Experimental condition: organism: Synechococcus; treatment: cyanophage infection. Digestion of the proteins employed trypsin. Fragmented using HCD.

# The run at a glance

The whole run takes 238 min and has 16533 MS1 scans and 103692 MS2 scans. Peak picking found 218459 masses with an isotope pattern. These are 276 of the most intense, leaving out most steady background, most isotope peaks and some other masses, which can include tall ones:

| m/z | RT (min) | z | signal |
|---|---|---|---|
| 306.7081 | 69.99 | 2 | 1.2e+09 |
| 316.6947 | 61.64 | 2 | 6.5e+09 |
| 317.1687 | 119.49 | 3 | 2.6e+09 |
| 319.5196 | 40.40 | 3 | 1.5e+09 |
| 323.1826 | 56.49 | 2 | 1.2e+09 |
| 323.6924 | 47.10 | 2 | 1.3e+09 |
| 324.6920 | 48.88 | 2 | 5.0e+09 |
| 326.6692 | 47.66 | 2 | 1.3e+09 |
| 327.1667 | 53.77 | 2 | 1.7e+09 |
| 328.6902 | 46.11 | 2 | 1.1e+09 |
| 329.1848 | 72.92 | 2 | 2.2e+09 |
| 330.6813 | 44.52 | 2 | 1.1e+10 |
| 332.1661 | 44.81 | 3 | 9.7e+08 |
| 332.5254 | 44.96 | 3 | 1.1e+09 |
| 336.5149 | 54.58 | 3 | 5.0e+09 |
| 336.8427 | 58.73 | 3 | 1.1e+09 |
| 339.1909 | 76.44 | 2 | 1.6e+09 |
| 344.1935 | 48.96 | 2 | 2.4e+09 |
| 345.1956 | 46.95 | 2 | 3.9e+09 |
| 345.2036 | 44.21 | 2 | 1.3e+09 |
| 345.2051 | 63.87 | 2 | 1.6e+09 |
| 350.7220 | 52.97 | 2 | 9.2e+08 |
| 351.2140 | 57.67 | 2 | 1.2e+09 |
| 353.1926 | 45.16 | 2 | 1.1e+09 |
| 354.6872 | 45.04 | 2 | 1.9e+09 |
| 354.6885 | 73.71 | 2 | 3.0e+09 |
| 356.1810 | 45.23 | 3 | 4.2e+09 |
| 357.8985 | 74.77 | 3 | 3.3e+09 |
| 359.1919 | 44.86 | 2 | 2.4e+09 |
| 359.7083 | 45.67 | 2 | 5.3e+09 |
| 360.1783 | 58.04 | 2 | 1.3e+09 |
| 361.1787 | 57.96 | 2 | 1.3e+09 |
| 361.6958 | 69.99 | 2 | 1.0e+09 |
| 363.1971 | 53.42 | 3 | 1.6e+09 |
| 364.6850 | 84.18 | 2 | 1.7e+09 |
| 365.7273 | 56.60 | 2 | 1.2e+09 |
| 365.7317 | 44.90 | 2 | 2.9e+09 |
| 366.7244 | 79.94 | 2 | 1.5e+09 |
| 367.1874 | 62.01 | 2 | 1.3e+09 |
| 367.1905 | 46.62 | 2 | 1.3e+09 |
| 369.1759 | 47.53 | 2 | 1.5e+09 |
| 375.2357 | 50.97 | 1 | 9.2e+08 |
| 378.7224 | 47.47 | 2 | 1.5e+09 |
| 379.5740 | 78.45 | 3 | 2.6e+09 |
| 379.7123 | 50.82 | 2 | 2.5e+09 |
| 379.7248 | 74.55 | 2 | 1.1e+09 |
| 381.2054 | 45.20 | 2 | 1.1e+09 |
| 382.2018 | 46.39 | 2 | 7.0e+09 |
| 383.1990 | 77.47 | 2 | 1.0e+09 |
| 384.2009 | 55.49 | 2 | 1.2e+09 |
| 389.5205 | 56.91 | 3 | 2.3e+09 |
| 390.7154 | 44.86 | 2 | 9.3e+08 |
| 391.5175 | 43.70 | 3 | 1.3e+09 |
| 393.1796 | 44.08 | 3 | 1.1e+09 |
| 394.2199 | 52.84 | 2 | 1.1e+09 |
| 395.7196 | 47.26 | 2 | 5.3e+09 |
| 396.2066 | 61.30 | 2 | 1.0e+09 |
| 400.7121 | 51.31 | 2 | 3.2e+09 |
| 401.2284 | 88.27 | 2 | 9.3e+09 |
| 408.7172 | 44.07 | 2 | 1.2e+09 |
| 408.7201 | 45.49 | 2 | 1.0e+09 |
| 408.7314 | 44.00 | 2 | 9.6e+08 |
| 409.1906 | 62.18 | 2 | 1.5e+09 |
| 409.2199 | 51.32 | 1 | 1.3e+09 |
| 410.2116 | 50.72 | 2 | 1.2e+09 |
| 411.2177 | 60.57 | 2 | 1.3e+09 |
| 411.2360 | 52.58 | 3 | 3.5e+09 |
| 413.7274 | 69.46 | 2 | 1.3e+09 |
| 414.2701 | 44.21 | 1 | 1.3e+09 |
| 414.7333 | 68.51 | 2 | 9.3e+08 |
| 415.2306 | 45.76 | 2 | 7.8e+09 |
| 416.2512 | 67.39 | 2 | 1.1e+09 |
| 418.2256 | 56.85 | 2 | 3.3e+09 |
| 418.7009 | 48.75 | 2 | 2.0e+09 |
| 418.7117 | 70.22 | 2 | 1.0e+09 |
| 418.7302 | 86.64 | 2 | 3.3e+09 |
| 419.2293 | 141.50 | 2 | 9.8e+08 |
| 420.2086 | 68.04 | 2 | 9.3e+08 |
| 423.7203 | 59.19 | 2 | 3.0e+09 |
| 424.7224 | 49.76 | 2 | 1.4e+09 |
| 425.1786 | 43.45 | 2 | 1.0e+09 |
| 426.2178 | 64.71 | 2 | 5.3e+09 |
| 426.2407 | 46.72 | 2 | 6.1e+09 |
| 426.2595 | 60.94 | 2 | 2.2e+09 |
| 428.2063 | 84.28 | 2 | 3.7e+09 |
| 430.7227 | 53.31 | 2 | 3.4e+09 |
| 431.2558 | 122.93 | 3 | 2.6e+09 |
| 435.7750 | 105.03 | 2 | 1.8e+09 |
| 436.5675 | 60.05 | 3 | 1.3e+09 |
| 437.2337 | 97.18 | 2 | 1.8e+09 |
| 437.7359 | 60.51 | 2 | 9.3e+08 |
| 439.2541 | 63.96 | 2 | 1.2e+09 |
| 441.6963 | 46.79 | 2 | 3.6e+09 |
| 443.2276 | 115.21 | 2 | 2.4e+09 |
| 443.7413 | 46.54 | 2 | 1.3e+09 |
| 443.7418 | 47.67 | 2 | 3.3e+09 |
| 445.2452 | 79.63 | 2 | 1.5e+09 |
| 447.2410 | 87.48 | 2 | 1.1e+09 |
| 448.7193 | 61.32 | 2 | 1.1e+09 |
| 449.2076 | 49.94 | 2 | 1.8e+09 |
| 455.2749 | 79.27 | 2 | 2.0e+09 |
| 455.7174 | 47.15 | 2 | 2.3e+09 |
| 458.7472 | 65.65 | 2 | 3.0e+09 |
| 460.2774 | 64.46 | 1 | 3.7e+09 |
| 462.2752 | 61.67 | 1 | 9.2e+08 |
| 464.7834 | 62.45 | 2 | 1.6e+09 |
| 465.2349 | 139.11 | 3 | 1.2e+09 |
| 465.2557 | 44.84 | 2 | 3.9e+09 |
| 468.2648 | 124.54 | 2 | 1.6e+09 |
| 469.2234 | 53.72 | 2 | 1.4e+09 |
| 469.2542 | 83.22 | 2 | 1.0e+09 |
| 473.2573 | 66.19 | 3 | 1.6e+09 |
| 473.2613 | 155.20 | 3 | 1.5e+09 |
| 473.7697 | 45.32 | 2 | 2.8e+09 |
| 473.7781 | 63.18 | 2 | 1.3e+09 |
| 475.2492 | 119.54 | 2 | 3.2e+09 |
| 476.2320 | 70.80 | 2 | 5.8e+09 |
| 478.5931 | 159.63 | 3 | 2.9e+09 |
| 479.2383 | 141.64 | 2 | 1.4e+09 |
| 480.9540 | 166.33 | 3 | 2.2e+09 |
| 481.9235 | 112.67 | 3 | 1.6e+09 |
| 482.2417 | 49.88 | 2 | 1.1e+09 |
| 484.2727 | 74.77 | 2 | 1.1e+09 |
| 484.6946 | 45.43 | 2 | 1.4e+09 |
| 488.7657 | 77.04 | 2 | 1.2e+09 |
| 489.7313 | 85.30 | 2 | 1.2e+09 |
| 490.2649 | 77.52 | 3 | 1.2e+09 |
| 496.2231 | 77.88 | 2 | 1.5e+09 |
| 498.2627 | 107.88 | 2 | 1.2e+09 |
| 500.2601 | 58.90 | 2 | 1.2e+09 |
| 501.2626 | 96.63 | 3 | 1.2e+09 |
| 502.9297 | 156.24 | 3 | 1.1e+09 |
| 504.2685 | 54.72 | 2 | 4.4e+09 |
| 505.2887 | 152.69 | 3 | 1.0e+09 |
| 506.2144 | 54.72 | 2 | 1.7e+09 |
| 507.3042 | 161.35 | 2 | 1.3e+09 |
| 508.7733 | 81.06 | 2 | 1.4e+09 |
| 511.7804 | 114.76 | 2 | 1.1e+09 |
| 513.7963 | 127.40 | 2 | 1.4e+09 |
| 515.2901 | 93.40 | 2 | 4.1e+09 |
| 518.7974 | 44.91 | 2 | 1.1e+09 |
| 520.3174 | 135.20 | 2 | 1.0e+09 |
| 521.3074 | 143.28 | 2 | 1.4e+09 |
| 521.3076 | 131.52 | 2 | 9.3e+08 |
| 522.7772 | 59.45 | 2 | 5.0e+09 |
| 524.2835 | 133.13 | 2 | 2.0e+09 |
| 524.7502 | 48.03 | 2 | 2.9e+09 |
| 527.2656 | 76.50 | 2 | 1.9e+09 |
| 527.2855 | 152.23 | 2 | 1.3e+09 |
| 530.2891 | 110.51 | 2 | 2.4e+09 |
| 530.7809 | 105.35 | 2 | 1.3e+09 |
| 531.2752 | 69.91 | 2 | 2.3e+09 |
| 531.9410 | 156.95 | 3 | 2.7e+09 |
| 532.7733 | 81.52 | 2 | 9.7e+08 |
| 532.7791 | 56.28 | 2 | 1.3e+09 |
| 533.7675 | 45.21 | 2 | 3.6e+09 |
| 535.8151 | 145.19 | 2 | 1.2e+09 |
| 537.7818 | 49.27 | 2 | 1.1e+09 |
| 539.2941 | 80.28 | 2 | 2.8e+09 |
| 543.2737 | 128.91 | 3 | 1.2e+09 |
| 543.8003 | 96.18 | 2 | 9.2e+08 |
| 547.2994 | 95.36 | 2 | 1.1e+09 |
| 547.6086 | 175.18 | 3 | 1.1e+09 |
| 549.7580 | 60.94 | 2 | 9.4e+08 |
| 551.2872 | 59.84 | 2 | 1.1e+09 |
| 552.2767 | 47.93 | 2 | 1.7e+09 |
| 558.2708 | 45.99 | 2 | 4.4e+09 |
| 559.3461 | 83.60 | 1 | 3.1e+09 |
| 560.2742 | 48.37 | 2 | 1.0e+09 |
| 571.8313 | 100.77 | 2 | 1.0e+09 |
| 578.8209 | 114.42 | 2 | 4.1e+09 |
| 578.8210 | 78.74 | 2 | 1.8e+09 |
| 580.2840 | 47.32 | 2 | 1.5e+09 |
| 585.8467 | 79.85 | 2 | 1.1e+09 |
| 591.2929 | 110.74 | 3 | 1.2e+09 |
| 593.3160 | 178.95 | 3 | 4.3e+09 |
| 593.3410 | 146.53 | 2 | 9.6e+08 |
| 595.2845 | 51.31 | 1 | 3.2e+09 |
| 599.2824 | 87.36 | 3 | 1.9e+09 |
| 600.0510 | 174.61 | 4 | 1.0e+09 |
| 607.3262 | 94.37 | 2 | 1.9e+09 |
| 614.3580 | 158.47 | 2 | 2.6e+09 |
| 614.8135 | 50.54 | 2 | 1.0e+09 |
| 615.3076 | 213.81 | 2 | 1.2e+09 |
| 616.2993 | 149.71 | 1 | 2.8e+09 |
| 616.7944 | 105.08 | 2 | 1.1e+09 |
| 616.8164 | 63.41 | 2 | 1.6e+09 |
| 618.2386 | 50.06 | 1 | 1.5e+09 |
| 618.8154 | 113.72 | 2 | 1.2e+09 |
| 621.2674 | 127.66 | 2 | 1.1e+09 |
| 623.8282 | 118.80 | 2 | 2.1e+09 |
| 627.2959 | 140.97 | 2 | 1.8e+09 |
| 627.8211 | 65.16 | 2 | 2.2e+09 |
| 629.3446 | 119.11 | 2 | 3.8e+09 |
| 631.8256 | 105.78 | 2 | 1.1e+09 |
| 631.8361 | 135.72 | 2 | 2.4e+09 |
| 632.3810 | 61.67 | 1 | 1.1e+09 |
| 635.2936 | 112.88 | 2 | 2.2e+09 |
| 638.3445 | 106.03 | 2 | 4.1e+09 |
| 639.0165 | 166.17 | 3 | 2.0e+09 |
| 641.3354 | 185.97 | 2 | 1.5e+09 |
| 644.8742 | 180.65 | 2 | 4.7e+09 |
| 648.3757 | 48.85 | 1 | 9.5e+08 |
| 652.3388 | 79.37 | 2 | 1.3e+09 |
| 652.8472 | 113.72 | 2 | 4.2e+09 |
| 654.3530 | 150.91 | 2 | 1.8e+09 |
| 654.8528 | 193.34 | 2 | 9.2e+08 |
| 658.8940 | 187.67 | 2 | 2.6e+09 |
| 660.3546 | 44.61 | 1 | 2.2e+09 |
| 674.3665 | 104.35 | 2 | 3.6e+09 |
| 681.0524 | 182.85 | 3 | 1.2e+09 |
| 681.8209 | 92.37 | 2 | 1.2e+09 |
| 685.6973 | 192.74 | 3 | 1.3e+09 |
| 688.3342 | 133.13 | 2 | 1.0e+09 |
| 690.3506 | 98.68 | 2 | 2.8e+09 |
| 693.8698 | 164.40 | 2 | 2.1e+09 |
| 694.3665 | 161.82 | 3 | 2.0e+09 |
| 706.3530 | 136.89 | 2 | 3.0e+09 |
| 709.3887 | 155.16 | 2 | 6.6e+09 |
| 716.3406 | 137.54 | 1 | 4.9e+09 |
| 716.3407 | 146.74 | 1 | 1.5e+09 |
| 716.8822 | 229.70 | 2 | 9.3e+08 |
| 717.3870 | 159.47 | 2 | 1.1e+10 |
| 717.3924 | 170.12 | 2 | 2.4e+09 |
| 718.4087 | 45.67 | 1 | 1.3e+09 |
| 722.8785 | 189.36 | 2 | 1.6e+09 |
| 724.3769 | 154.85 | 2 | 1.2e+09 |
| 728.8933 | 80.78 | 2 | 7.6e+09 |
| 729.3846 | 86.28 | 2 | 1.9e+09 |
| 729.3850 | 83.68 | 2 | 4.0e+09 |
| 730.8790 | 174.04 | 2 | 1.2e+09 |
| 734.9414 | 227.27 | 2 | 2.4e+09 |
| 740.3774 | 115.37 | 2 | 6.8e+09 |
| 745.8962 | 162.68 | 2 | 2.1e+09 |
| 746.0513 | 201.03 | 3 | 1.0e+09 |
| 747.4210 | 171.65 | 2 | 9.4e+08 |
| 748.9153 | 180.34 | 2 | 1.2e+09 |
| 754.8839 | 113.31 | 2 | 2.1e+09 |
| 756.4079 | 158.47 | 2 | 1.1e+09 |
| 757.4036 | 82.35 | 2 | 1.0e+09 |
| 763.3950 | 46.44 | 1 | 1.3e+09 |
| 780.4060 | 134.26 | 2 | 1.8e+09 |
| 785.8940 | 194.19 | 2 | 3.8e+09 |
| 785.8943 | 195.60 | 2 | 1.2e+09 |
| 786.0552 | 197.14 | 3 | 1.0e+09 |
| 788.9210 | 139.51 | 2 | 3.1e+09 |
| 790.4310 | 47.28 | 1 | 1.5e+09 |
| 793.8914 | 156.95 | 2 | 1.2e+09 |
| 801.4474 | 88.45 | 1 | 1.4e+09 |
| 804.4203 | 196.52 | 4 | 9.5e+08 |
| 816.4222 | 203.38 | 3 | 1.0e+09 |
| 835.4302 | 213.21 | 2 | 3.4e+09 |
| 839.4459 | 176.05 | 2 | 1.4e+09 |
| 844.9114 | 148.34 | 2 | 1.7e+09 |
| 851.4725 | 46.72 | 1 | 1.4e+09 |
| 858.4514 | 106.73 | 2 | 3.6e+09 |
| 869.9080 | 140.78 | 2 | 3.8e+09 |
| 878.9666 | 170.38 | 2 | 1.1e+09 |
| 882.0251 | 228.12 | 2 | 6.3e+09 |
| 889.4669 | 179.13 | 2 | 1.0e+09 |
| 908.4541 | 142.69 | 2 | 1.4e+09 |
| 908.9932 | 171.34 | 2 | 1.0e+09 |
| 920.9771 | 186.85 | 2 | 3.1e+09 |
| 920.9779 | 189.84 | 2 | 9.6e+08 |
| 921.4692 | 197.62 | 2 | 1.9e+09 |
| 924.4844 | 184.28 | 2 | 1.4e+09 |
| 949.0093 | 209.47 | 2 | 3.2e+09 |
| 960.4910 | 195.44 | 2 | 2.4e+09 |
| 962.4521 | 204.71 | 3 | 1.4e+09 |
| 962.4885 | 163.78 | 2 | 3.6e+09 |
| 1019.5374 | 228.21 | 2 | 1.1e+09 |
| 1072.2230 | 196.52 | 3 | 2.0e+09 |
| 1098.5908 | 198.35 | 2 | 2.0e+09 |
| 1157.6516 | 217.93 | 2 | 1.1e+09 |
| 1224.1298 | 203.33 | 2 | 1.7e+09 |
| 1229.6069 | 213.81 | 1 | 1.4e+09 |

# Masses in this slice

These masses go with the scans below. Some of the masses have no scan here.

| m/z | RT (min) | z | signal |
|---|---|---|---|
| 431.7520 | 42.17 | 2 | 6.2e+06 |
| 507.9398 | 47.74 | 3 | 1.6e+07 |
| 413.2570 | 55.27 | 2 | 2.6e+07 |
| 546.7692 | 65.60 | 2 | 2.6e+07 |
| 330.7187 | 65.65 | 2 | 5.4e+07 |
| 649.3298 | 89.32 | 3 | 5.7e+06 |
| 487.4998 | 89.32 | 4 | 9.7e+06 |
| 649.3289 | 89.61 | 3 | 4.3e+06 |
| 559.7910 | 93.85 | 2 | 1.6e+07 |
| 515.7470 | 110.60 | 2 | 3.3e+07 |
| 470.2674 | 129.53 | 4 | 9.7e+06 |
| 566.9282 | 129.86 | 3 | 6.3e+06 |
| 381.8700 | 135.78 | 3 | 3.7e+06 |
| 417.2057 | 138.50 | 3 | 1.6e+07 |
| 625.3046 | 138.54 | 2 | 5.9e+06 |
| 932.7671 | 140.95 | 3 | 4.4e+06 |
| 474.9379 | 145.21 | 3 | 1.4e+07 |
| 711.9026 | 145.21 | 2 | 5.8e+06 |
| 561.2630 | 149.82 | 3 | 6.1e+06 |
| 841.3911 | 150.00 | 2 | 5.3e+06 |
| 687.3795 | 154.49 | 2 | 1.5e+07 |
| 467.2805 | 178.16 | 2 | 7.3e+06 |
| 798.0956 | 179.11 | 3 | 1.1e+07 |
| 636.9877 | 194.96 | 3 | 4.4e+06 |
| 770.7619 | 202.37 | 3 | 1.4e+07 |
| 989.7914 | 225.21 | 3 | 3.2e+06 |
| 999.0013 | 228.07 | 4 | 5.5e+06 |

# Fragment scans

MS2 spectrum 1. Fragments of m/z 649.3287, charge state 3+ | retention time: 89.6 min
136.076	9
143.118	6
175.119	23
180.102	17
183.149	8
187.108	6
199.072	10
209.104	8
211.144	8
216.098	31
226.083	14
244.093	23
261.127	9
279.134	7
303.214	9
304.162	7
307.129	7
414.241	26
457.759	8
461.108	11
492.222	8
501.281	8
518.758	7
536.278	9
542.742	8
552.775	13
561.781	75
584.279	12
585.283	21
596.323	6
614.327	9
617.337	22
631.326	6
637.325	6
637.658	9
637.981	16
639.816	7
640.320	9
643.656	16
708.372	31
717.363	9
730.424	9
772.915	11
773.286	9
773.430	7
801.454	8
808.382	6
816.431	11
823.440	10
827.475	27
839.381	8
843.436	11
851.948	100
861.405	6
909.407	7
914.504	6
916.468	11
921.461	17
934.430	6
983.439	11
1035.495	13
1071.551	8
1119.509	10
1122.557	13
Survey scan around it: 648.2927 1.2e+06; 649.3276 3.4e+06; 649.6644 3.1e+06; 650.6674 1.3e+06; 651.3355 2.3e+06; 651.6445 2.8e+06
Top hit: NEGTERPFTSPLNAEKR (confident)
Peak annotations:
y1: 175.119
internal-PL-28: 183.149
internal-PL: 211.144
a2: 216.098
b2-18: 226.083
b2: 244.093
y2: 303.214
y7^2: 414.241
y8^2: 457.759
y5: 617.337
prec-17^3: 643.656
y6: 730.424
y13^2: 772.915
y14^2: 823.440
y7: 827.475
y15-17^2: 843.436
y15^2: 851.948
y8: 914.504
y16^2: 916.468
b10: 1119.509

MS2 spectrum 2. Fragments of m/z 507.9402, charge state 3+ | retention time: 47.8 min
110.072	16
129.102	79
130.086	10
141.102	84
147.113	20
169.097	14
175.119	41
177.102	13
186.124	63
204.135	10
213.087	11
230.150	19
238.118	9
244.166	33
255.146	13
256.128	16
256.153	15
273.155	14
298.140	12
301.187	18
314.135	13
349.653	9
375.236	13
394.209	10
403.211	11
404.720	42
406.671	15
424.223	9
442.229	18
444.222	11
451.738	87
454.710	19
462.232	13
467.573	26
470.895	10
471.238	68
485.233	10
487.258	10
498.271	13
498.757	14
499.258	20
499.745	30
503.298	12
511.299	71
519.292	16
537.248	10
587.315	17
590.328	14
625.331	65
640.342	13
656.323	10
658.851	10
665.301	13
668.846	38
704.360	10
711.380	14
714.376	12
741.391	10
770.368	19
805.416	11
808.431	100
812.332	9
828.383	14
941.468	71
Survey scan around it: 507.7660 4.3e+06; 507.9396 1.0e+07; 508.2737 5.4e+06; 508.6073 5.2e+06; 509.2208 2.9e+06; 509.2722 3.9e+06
Top hit: K[Carbamidomethyl]SPDTKPAEPAAPR (leaning); else [Carbamidomethyl]-KSPDTKPAEPAAPR (doubtful)
Localization is not certain.
Peak annotations (first sequence):
y1: 175.119
b2-18: 255.146
b2-17: 256.128
y5^2: 256.153
b2: 273.155
internal-PAE: 298.140
internal-PDT: 314.135
y8^2: 404.720
internal-PDTK: 442.229
b4: 485.233
y5: 511.299
y10^2: 519.292
y12^2: 625.331
y6: 640.342
y13^2: 668.846
y7: 711.380
b6: 714.376
y8: 808.431

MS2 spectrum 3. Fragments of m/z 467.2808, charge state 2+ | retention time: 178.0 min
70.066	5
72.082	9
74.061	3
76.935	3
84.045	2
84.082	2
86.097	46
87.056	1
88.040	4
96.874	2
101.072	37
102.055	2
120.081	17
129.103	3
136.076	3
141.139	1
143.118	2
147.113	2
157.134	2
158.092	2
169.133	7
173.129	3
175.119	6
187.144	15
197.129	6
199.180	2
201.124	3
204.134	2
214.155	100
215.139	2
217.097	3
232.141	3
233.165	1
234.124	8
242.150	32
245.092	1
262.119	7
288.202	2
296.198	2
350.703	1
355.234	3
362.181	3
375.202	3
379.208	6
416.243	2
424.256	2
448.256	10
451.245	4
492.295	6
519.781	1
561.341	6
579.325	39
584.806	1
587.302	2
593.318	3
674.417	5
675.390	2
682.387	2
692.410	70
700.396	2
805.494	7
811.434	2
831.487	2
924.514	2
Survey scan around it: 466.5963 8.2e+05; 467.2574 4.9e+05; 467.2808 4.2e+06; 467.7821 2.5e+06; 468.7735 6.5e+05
Top hit: [Carbamidomethyl]-ALLSIFGR (fairly confident)
Peak annotations:
Imm-L/I: 86.097
a1: 101.072
Imm-F: 120.081
y1-17: 158.092
internal-LS-28: 173.129
y1: 175.119
internal-LS: 201.124
a2: 214.155
y2: 232.141
b2: 242.150
b3: 355.234
y3-17: 362.181
y3: 379.208
b4-18: 424.256
y4: 492.295
y5: 579.325
y6-17: 675.390
y6: 692.410
y7: 805.494

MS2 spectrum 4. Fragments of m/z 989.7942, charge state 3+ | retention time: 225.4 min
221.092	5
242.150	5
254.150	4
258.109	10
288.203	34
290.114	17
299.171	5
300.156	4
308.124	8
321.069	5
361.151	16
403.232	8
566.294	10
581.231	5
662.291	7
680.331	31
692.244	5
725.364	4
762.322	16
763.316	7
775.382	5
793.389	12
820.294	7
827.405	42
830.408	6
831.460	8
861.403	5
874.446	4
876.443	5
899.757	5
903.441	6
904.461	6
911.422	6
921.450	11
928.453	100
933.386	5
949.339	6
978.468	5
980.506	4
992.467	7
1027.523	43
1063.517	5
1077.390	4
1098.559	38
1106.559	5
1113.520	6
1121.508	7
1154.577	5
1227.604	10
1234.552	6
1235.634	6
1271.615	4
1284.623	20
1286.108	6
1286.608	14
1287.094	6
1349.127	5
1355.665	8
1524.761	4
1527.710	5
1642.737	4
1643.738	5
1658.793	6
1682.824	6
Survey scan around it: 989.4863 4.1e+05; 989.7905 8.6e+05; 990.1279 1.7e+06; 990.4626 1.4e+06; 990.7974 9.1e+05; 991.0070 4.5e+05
Top hit: unassigned

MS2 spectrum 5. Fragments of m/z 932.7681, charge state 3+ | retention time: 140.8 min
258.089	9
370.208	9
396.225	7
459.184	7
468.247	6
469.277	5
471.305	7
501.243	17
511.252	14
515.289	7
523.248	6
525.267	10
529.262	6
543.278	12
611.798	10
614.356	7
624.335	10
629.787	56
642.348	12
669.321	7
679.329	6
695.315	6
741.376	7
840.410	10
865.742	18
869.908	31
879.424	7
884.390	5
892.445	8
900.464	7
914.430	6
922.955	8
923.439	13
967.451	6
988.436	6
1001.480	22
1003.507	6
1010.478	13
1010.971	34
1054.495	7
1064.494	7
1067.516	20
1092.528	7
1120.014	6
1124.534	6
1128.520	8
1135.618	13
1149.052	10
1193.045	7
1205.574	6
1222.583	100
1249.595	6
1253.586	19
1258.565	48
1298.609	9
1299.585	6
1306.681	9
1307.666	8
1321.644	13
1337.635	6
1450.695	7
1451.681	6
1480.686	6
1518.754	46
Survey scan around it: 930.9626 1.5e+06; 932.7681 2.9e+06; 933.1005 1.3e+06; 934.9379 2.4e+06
Top hit: GGSPLEQQQDWVNVPC[Carbamidomethyl]PSC[Carbamidomethyl]GEPAKR (fairly confident)
Peak annotations:
internal-PLEQ: 468.247
y4: 471.305
y9^2: 501.243
b6-18: 523.248
y11^2: 629.787
b7: 669.321
y12^2: 679.329
y22^3: 865.742
y15-18^2: 869.908
y9: 1001.480
y18^2: 1064.494
y19-17^2: 1120.014
y19^2: 1128.520
y20^2: 1193.045
y21^2: 1249.595
y11: 1258.565

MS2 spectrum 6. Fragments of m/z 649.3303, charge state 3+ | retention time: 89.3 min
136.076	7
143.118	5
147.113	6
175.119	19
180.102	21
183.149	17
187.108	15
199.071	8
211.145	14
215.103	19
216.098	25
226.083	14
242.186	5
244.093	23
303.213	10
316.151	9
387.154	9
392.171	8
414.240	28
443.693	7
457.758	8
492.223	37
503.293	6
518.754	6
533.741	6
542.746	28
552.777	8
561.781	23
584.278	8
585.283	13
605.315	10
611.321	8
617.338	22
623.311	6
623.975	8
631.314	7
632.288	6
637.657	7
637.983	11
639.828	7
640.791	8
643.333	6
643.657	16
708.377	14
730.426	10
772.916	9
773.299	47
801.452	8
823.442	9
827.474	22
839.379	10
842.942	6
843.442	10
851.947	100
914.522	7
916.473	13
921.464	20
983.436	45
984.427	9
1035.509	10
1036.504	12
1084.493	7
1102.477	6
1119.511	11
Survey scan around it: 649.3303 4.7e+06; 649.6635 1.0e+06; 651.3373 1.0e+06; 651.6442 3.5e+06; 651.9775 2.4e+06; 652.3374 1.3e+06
Same precursor as scan 1 and at about the same time. The peaks in common include scan 1's y6, y7, y7^2, y8^2, y13^2, y14^2, y15^2 and y16^2.
Top hit: NEGTERPFTSPLNAEKR (confident)
Peak annotations:
y1: 175.119
internal-PL-28: 183.149
internal-PL: 211.145
a2: 216.098
b2-18: 226.083
b2: 244.093
y2: 303.213
y7^2: 414.240
y8^2: 457.758
y4: 503.293
y5: 617.338
prec-18^3: 643.333
prec-17^3: 643.657
y6: 730.426
y13^2: 772.916
y14^2: 823.442
y7: 827.474
y15-18^2: 842.942
y15-17^2: 843.442
y15^2: 851.947
y16^2: 916.473
b10-17: 1102.477
b10: 1119.511

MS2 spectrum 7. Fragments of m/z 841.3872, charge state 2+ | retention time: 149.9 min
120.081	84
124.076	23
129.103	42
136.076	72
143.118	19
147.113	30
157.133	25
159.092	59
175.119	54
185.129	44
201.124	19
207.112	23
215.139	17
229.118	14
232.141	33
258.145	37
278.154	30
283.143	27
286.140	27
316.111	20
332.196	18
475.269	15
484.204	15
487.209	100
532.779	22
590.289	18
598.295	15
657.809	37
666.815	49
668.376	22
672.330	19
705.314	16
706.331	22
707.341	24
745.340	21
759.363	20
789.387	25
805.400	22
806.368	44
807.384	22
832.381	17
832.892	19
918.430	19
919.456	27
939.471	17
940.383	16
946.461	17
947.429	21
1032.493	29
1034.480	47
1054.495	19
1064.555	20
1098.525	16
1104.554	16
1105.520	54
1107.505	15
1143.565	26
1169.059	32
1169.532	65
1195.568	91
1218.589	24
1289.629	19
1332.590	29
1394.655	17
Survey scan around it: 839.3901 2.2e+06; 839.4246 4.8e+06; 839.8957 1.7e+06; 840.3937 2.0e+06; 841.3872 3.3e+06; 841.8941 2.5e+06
Top hit: YWHPFTESAVADMK (fairly confident)
Peak annotations:
Imm-F: 120.081
y1-18: 129.103
Imm-Y: 136.076
y1: 147.113
Imm-W: 159.092
internal-SAV: 258.145
y2: 278.154
internal-VAD: 286.140
b3: 487.209
y11^2: 598.295
y12-18^2: 657.809
y12^2: 666.815
b6: 832.381
y10: 1098.525
y11: 1195.568

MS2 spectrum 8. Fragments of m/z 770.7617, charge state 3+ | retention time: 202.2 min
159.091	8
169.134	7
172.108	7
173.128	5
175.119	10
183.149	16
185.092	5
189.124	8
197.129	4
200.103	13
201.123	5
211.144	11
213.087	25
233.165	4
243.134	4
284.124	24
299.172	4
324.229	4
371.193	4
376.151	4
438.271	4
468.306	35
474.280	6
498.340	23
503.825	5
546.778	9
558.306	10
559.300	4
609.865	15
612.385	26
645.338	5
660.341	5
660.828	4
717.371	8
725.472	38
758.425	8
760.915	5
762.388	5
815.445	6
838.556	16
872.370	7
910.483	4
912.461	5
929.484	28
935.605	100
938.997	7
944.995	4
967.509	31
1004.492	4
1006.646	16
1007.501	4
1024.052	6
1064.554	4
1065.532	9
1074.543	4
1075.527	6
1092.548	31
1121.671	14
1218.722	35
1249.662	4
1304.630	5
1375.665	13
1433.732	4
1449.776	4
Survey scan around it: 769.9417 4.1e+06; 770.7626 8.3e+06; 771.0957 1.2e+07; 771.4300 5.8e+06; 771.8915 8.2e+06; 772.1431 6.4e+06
Top hit: KATAWSLGNYPDAPILNPLIR (confident)
Peak annotations:
Imm-W: 159.091
internal-SL-28: 173.128
y1: 175.119
internal-PI-28: 183.149
internal-PD-28: 185.092
internal-SL: 201.123
internal-PI: 211.144
internal-PD: 213.087
internal-PDA: 284.124
internal-PIL: 324.229
internal-YPD: 376.151
internal-PILN: 438.271
y8^2: 468.306
y4: 498.340
y9^2: 503.825
b10^2: 546.778
b5: 558.306
y11^2: 609.865
y5: 612.385
b6: 645.338
y6: 725.472
b7: 758.425
b8: 815.445
y7: 838.556
b9-17: 912.461
b9: 929.484
y8: 935.605
y9: 1006.646
a10: 1064.554
b10-18: 1074.543
b10-17: 1075.527
b10: 1092.548
y10: 1121.671
y11: 1218.722
b12: 1304.630
b13: 1375.665

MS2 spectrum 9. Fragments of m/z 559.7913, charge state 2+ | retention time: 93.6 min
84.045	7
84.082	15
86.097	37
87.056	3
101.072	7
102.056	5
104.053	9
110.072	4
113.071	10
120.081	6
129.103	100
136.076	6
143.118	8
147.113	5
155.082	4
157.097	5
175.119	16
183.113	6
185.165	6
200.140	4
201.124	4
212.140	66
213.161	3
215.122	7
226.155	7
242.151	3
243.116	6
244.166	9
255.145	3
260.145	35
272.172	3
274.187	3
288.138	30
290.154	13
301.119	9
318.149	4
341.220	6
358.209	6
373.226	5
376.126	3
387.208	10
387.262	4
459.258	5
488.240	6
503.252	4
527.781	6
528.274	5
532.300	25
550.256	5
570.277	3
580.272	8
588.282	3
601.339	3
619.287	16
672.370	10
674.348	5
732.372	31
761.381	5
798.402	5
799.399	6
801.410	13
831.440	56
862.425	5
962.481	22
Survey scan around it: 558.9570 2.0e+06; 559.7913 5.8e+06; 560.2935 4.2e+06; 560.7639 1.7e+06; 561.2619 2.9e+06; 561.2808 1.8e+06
Top hit: [Carbamidomethyl]-VMVIC[Carbamidomethyl]TNPK (fairly confident)
Peak annotations:
Imm-K-17: 84.082
Imm-L/I: 86.097
Imm-N: 87.056
Imm-M: 104.053
a1: 129.103
y1: 147.113
b1: 157.097
internal-VI-28: 185.165
internal-VI: 213.161
y2-18: 226.155
y2: 244.166
a2: 260.145
b2: 288.138
y3: 358.209
b3: 387.208
y4: 459.258
y5: 619.287
y6: 732.372
y7: 831.440
y8: 962.481

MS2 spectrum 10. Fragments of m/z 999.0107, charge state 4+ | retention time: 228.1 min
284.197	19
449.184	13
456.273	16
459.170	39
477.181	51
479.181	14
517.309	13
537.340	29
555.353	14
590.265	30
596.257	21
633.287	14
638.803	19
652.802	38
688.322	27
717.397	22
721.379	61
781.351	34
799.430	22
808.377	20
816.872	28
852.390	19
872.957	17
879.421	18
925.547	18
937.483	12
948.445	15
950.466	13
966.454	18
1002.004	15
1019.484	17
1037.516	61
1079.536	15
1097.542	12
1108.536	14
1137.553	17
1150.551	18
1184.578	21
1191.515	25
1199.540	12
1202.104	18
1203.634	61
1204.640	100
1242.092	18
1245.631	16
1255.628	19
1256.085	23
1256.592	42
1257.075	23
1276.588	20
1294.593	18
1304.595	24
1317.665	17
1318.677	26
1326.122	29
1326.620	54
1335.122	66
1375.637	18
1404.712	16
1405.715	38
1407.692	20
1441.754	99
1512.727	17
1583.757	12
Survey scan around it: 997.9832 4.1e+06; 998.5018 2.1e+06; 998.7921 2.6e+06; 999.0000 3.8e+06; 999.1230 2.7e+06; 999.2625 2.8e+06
Top hit: GIIATVTQTLDM[Oxidation]NTIETVAEEFGVPVLQDDVEEAAKK selected as M+2 (leaning); else GIIATVTQTLDM[Oxidation]N[Deamidated]TIETVAEEFGVPVLQDDVEEAAKK selected as M+1 (doubtful)
A deamidated peptide is hard to tell from a heavier isotope of the unmodified one.
Peak annotations (first sequence):
b3: 284.197
internal-DDVE: 459.170
b6-18: 537.340
b6: 555.353
y13^2: 721.379
y15^2: 799.430
y16^2: 872.957
y17^2: 937.483
y18^2: 1002.004
y19^2: 1037.516
y22^2: 1202.104
y11: 1245.631
y13: 1441.754

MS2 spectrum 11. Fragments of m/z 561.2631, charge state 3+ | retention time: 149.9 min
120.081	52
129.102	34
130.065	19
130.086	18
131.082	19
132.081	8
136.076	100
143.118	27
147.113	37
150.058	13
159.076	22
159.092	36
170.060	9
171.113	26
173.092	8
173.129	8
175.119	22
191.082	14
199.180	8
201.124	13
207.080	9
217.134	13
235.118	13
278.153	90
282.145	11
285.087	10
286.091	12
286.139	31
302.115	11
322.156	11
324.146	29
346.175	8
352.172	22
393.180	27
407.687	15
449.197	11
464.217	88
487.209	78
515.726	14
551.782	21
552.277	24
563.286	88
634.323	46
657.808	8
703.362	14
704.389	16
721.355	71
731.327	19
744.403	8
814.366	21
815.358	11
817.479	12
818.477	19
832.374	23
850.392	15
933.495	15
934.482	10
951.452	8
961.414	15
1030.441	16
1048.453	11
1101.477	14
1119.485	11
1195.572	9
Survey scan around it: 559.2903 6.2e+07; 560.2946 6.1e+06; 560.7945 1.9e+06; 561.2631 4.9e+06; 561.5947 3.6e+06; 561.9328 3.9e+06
Same neutral mass as scan 7, in a different charge state and at about the same time. Shared peaks include that scan's b3, b6, y1, y2 and y11.
Top hit: YWHPFTESAVADMK (confident)
Peak annotations:
Imm-F: 120.081
y1-18: 129.102
y1-17: 130.086
internal-SA-28: 131.082
Imm-Y: 136.076
internal-AV-28: 143.118
y1: 147.113
internal-SA: 159.076
Imm-W: 159.092
internal-AV: 171.113
internal-HP: 235.118
y2: 278.153
y5^2: 282.145
internal-VAD: 286.139
a2: 322.156
internal-WH: 324.146
internal-PFT: 346.175
y7-18^2: 352.172
y3: 393.180
b6-18^2: 407.687
y4: 464.217
b3: 487.209
b8-18^2: 515.726
y5: 563.286
y6: 634.323
y12-18^2: 657.808
y7: 721.355
b5: 731.327
b6-18: 814.366
b6: 832.374
y8: 850.392
y9: 951.452
b7: 961.414
b8-18: 1030.441
b8: 1048.453
b9-18: 1101.477
b9: 1119.485
y11: 1195.572

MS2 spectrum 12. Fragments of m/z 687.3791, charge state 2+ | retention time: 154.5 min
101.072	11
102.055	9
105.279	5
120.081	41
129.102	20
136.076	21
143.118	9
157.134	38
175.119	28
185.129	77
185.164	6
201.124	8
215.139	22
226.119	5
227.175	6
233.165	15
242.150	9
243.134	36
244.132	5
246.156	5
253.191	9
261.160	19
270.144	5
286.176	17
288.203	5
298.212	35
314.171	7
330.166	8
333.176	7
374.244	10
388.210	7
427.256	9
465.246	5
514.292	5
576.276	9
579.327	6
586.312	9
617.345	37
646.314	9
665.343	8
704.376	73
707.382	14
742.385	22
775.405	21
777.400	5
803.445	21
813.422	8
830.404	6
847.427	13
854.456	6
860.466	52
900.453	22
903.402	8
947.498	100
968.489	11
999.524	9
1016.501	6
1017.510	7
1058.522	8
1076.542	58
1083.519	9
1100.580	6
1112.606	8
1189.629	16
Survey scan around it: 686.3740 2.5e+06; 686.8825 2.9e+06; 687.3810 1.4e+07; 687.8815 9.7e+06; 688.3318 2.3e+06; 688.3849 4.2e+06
Top hit: ALLESGVSPMTLR (confident)
Peak annotations:
Imm-E: 102.055
a2: 157.134
y1: 175.119
b2: 185.129
internal-TL: 215.139
internal-LL: 227.175
internal-LE: 243.134
y2: 288.203
b3: 298.212
internal-LES: 330.166
b4: 427.256
y9-18^2: 465.246
b5: 514.292
y11-18^2: 586.312
y5: 617.345
y6: 704.376
y7: 803.445
b9: 854.456
y8: 860.466
y9: 947.498
y10-18: 1058.522
y10: 1076.542
y11: 1189.629

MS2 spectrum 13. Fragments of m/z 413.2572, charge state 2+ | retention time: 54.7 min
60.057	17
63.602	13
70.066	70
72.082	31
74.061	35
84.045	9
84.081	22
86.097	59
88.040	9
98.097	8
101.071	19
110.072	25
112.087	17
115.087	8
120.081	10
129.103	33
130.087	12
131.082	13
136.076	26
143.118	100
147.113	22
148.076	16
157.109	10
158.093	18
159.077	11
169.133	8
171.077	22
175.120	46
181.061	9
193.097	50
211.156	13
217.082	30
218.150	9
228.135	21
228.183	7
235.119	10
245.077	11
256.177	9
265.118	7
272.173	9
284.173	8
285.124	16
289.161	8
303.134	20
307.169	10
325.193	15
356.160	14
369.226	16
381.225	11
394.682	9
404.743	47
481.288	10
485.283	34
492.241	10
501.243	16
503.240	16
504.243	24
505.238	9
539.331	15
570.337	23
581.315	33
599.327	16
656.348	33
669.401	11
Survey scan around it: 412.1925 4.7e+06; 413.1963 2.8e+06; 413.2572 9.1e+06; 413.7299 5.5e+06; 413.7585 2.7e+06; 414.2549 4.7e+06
Top hit: RVLAPGGR (fairly confident)
Peak annotations:
Imm-P: 70.066
Imm-V: 72.082
Imm-L/I: 86.097
Imm-R-17: 112.087
y1-18: 157.109
y1-17: 158.093
y1: 175.120
a2: 228.183
b2: 256.177
y3: 289.161
prec-17^2: 404.743
y6: 570.337
y7: 669.401

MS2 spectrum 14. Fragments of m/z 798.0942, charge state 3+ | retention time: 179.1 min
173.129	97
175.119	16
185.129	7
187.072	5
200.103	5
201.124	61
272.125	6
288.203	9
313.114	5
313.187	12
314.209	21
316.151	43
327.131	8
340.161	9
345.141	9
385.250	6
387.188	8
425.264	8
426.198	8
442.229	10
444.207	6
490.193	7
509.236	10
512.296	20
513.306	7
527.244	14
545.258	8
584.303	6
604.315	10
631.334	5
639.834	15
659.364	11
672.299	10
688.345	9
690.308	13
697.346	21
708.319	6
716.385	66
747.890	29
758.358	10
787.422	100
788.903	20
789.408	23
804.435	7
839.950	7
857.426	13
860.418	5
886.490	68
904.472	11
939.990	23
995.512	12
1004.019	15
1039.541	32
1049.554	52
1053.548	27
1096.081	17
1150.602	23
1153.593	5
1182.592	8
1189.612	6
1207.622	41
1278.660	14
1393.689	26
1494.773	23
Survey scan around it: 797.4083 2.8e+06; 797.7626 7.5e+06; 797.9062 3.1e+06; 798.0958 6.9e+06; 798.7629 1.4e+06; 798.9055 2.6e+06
Top hit: QAIEAAIAEAGQM[Oxidation]PQKIRFFR selected as M+1 (leaning)
Peak annotations:
y1: 175.119
b2: 200.103
b3: 313.187
y6-17^2: 425.264
b4: 442.229
b6: 584.303
y12^2: 747.890
y15^2: 904.472
y16^2: 939.990
b12: 1153.593
y12: 1494.773

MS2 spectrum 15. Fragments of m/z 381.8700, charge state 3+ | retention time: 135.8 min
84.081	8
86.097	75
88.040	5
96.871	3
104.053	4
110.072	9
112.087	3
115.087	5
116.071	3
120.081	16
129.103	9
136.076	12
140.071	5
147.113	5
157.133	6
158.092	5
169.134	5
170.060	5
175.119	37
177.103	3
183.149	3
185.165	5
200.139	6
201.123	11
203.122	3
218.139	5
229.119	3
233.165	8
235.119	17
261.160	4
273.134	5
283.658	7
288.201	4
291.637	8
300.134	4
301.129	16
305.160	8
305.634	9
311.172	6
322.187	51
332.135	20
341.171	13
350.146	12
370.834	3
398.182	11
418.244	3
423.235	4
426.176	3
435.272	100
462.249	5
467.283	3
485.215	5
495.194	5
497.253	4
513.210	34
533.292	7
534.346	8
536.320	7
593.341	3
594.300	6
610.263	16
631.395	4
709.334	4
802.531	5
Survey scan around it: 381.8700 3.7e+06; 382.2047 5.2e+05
Top hit: DPHYPVLFR (confident)
Peak annotations:
Imm-L/I: 86.097
a1: 88.040
Imm-H: 110.072
Imm-R-17: 112.087
Imm-F: 120.081
Imm-Y: 136.076
y1-17: 158.092
y1: 175.119
y3^2: 218.139
internal-LF-28: 233.165
internal-PH: 235.119
internal-LF: 261.160
internal-HY-28: 273.134
internal-HY: 301.129
y2-17: 305.160
b5^2: 305.634
y2: 322.187
b3-18: 332.135
b3: 350.146
internal-PHY: 398.182
y3-17: 418.244
y3: 435.272
a4: 485.215
b4-18: 495.194
internal-HYPV: 497.253
b4: 513.210
y4: 534.346
internal-PHYPV: 594.300
b5: 610.263
y5: 631.395
b6: 709.334

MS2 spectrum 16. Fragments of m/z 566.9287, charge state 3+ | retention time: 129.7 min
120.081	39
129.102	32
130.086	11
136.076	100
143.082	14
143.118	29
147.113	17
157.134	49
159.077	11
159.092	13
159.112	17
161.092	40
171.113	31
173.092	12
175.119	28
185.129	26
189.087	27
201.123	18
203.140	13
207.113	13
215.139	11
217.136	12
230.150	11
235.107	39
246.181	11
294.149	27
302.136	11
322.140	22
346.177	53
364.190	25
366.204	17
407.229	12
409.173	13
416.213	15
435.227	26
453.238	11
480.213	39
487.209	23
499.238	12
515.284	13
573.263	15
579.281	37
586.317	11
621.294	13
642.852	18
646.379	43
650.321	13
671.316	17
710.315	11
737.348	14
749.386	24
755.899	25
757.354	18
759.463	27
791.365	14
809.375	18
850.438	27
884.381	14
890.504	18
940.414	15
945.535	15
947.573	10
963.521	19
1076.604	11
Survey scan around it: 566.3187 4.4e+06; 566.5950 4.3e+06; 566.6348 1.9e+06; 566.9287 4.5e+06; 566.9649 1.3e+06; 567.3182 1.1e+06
Top hit: YWHPFTESAVADM[Oxidation]K selected as M+1 (confident)
Peak annotations:
Imm-F: 120.081
y1-18: 129.102
y1-17: 130.086
Imm-Y: 136.076
y1: 147.113
Imm-W: 159.092
y2-64: 230.150
y2: 294.149
internal-PFT: 346.177
y3: 409.173
y4-64: 416.213
y4: 480.213
b3: 487.209
y5-64: 515.284
y5: 579.281
y6-64: 586.317
y6: 650.321
y7: 737.348

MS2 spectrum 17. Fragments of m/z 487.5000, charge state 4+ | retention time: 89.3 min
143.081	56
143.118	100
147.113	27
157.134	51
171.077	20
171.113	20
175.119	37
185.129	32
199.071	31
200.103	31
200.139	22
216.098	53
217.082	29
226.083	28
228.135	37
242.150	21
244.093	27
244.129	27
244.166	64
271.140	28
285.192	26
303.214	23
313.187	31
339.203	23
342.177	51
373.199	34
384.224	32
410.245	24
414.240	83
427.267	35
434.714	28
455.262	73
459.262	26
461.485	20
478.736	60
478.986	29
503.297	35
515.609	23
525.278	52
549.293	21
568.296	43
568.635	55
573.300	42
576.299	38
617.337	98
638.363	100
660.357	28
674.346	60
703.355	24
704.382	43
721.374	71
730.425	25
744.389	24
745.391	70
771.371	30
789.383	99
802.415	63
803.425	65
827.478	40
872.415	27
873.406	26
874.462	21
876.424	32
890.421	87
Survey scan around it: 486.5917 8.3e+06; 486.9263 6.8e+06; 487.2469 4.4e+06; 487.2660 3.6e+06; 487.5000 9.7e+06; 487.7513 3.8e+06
Top hit: NEGTERPFTSPLNAEKR selected as M+1 (confident)
Peak annotations:
y1: 175.119
a2: 216.098
b2-18: 226.083
b2: 244.093
y2: 303.214
y7^2: 414.240
y4: 503.297
y13^3: 515.609
y14^3: 549.293
y15^3: 568.296
y15^3 13C: 568.635
y10-17^2: 573.300
y5: 617.337
y6: 730.425
y7: 827.478

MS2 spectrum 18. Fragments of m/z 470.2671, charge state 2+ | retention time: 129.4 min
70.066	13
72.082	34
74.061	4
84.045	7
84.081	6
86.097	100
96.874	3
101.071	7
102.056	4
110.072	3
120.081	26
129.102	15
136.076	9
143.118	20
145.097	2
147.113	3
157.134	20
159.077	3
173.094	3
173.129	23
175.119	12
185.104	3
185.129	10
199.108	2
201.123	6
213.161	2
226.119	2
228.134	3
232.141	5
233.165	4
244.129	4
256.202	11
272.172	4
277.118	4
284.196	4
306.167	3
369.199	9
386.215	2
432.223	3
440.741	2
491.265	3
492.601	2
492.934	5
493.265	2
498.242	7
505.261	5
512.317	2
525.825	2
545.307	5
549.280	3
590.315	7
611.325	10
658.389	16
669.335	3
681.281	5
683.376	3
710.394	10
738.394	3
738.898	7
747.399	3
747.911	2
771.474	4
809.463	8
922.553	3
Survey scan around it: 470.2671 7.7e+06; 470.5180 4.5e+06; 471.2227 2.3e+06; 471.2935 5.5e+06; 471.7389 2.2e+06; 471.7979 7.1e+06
Top hit: unidentified

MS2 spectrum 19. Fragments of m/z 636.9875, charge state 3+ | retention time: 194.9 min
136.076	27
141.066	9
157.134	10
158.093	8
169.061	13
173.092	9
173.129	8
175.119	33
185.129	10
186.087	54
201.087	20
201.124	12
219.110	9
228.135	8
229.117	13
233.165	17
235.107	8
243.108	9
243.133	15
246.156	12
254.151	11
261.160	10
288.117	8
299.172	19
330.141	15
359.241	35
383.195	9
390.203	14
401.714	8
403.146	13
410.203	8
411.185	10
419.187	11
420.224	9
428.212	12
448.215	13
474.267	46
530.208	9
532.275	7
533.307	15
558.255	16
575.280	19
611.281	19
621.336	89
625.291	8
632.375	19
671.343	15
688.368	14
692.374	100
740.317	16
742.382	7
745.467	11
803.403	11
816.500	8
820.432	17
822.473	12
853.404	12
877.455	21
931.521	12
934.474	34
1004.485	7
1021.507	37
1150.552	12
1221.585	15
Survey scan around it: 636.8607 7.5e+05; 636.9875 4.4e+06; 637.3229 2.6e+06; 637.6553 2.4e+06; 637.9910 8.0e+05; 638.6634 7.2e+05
Top hit: ANLEFIAESGGQAFDLAR (confident)
Peak annotations:
internal-IA-28: 157.134
a2: 158.093
b2-17: 169.061
internal-AE-28: 173.092
y1: 175.119
internal-IA: 185.129
b2: 186.087
internal-AE: 201.087
internal-DL-28: 201.124
internal-NL: 228.135
internal-DL: 229.117
internal-FI-28: 233.165
internal-GGQ: 243.108
internal-LE: 243.133
y2: 246.156
internal-FI: 261.160
internal-AES: 288.117
b3: 299.172
internal-SGGQ: 330.141
y3: 359.241
internal-LEF: 390.203
y7-18^2: 401.714
b4-18: 410.203
b4-17: 411.185
b4: 428.212
y4: 474.267
b5-17: 558.255
b5: 575.280
y5: 621.336
b6-17: 671.343
b6: 688.368
y6: 692.374
b7-17: 742.382
y7-17: 803.403
y7: 820.432
y8: 877.455
y9: 934.474
y10-17: 1004.485
y10: 1021.507
y11: 1150.552
y12: 1221.585

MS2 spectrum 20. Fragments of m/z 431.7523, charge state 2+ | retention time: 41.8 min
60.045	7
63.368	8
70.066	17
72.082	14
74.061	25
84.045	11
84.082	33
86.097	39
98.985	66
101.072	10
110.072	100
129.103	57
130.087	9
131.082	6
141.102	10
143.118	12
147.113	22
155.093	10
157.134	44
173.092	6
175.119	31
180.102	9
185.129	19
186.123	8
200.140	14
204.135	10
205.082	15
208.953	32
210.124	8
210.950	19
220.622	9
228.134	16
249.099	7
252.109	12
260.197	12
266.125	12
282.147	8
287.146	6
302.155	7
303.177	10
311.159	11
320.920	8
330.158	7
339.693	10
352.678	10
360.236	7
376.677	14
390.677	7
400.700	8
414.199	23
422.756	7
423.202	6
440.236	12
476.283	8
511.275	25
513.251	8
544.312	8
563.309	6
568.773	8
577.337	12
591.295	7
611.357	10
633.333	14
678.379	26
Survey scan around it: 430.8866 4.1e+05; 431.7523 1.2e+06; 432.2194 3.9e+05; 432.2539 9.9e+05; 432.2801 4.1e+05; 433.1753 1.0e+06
Top hit: ALTTSGK[Carbamidomethyl]K (leaning)
Peak annotations:
Imm-S: 60.045
Imm-T: 74.061
Imm-K-17: 84.082
Imm-L/I: 86.097
y1-18: 129.103
y1-17: 130.087
y1: 147.113
a2: 157.134
b2: 185.129
y6^2: 339.693
y4: 476.283
y6: 678.379

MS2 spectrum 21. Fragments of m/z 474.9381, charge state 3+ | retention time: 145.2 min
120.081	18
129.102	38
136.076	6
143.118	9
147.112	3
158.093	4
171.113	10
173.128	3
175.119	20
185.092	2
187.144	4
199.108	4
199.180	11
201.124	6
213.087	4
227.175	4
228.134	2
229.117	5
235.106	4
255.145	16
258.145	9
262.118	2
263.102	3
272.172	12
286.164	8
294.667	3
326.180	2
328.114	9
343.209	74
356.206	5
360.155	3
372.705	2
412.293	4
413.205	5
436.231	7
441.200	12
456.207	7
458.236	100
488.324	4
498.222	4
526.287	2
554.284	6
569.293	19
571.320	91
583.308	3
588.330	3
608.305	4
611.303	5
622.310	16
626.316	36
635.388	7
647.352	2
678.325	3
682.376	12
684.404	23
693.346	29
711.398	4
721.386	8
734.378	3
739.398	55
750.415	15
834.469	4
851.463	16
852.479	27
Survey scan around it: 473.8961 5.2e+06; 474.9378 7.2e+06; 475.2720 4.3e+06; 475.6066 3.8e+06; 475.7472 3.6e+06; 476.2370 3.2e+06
Top hit: GIKPDDILLDAPR (confident)
Peak annotations:
a2: 143.118
y1-17: 158.093
b2: 171.113
y1: 175.119
internal-PD-28: 185.092
internal-IL-28: 199.180
internal-DI-28: 201.124
internal-PD: 213.087
internal-IL: 227.175
internal-DI: 229.117
y2-17: 255.145
y2: 272.172
y5^2: 286.164
y3-17: 326.180
internal-PDD: 328.114
y3: 343.209
internal-PDDI: 441.200
internal-KPDD: 456.207
y4: 458.236
internal-PDDIL: 554.284
y5: 571.320
b6-18: 608.305
b6: 626.316
y6: 684.404
b7-18: 721.386
b7: 739.398
b8-18: 834.469
b8: 852.479

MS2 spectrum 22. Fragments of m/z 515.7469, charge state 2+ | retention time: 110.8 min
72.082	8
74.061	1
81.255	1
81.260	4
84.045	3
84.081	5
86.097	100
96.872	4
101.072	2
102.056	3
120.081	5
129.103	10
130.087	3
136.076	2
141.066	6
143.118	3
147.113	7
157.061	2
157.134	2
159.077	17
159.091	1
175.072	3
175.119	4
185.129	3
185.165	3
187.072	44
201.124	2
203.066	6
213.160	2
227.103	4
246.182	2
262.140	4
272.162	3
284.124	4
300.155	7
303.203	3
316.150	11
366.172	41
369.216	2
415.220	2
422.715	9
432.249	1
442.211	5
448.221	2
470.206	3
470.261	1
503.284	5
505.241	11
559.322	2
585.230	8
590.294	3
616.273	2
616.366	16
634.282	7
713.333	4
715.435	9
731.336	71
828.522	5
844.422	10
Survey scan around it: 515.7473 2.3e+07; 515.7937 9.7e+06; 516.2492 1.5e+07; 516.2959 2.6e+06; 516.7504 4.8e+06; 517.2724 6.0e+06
Top hit: GELPEGWDK (confident)
Peak annotations:
Imm-E-18: 84.045
Imm-K-17: 84.081
Imm-L/I: 86.097
Imm-E: 102.056
y1-18: 129.103
y1-17: 130.087
y1: 147.113
a2: 159.077
Imm-W: 159.091
b2: 187.072
internal-PE: 227.103
y2: 262.140
a3: 272.162
internal-PEG: 284.124
b3: 300.155
y6^2: 366.172
y7^2: 422.715
y3: 448.221
internal-PEGW: 470.206
y4: 505.241
internal-PEGWD: 585.230
y5-18: 616.273
y5: 634.282
y6-18: 713.333
y6: 731.336
y7: 844.422

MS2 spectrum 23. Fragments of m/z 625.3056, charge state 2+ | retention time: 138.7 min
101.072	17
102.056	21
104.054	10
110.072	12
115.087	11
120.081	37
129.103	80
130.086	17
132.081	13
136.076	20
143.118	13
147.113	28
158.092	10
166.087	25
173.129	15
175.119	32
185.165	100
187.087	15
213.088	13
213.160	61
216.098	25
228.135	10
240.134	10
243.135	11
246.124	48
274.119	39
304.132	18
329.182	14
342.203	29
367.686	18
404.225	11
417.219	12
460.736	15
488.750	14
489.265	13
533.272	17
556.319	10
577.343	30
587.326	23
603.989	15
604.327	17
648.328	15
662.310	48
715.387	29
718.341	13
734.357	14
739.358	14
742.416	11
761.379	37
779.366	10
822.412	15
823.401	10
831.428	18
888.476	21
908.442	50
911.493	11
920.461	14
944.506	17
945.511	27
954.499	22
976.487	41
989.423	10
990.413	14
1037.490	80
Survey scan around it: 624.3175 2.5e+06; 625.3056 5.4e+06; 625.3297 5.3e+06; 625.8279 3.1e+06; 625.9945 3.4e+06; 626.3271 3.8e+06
Top hit: SWFDHPGYIK (fairly confident)
Peak annotations:
Imm-H: 110.072
Imm-F: 120.081
y1-18: 129.103
y1-17: 130.086
Imm-Y: 136.076
y1: 147.113
a2: 246.124
b2: 274.119
y8^2: 488.750
y8: 976.487
b8: 990.413
Likely also present: VIEFVEEAASR [z=2] - y1 175.119, b2 213.160, b3 342.203, y4 404.225, y5 533.272, y6 662.310, y7 761.379, y9 1037.490

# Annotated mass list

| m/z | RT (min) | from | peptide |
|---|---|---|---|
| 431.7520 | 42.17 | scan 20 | ALTTSGK[Carbamidomethyl]K (uncertain) |
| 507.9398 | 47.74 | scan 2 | K[Carbamidomethyl]SPDTKPAEPAAPR (site uncertain) |
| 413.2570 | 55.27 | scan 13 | RVLAPGGR |
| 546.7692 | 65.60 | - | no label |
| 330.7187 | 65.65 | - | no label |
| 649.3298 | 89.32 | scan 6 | NEGTERPFTSPLNAEKR |
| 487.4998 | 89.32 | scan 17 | NEGTERPFTSPLNAEKR selected as M+1 |
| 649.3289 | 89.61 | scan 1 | NEGTERPFTSPLNAEKR |
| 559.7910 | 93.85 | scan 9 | [Carbamidomethyl]-VMVIC[Carbamidomethyl]TNPK |
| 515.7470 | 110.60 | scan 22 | GELPEGWDK |
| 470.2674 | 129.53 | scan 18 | no label |
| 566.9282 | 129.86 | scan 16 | YWHPFTESAVADM[Oxidation]K selected as M+1 |
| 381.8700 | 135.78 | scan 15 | DPHYPVLFR |
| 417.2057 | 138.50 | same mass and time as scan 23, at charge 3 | SWFDHPGYIK |
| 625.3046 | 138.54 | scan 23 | SWFDHPGYIK |
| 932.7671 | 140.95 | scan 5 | GGSPLEQQQDWVNVPC[Carbamidomethyl]PSC[Carbamidomethyl]GEPAKR |
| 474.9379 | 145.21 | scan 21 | GIKPDDILLDAPR |
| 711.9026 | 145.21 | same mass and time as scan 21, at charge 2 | GIKPDDILLDAPR |
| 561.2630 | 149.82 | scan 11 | YWHPFTESAVADMK |
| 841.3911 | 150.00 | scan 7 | YWHPFTESAVADMK |
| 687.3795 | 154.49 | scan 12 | ALLESGVSPMTLR |
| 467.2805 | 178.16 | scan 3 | [Carbamidomethyl]-ALLSIFGR |
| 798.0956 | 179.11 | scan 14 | QAIEAAIAEAGQM[Oxidation]PQKIRFFR selected as M+1 (uncertain) |
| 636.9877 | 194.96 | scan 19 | ANLEFIAESGGQAFDLAR |
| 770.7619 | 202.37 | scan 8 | KATAWSLGNYPDAPILNPLIR |
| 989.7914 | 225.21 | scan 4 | no label |
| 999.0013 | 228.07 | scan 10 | GIIATVTQTLDM[Oxidation]NTIETVAEEFGVPVLQDDVEEAAKK selected as M+2 (uncertain) |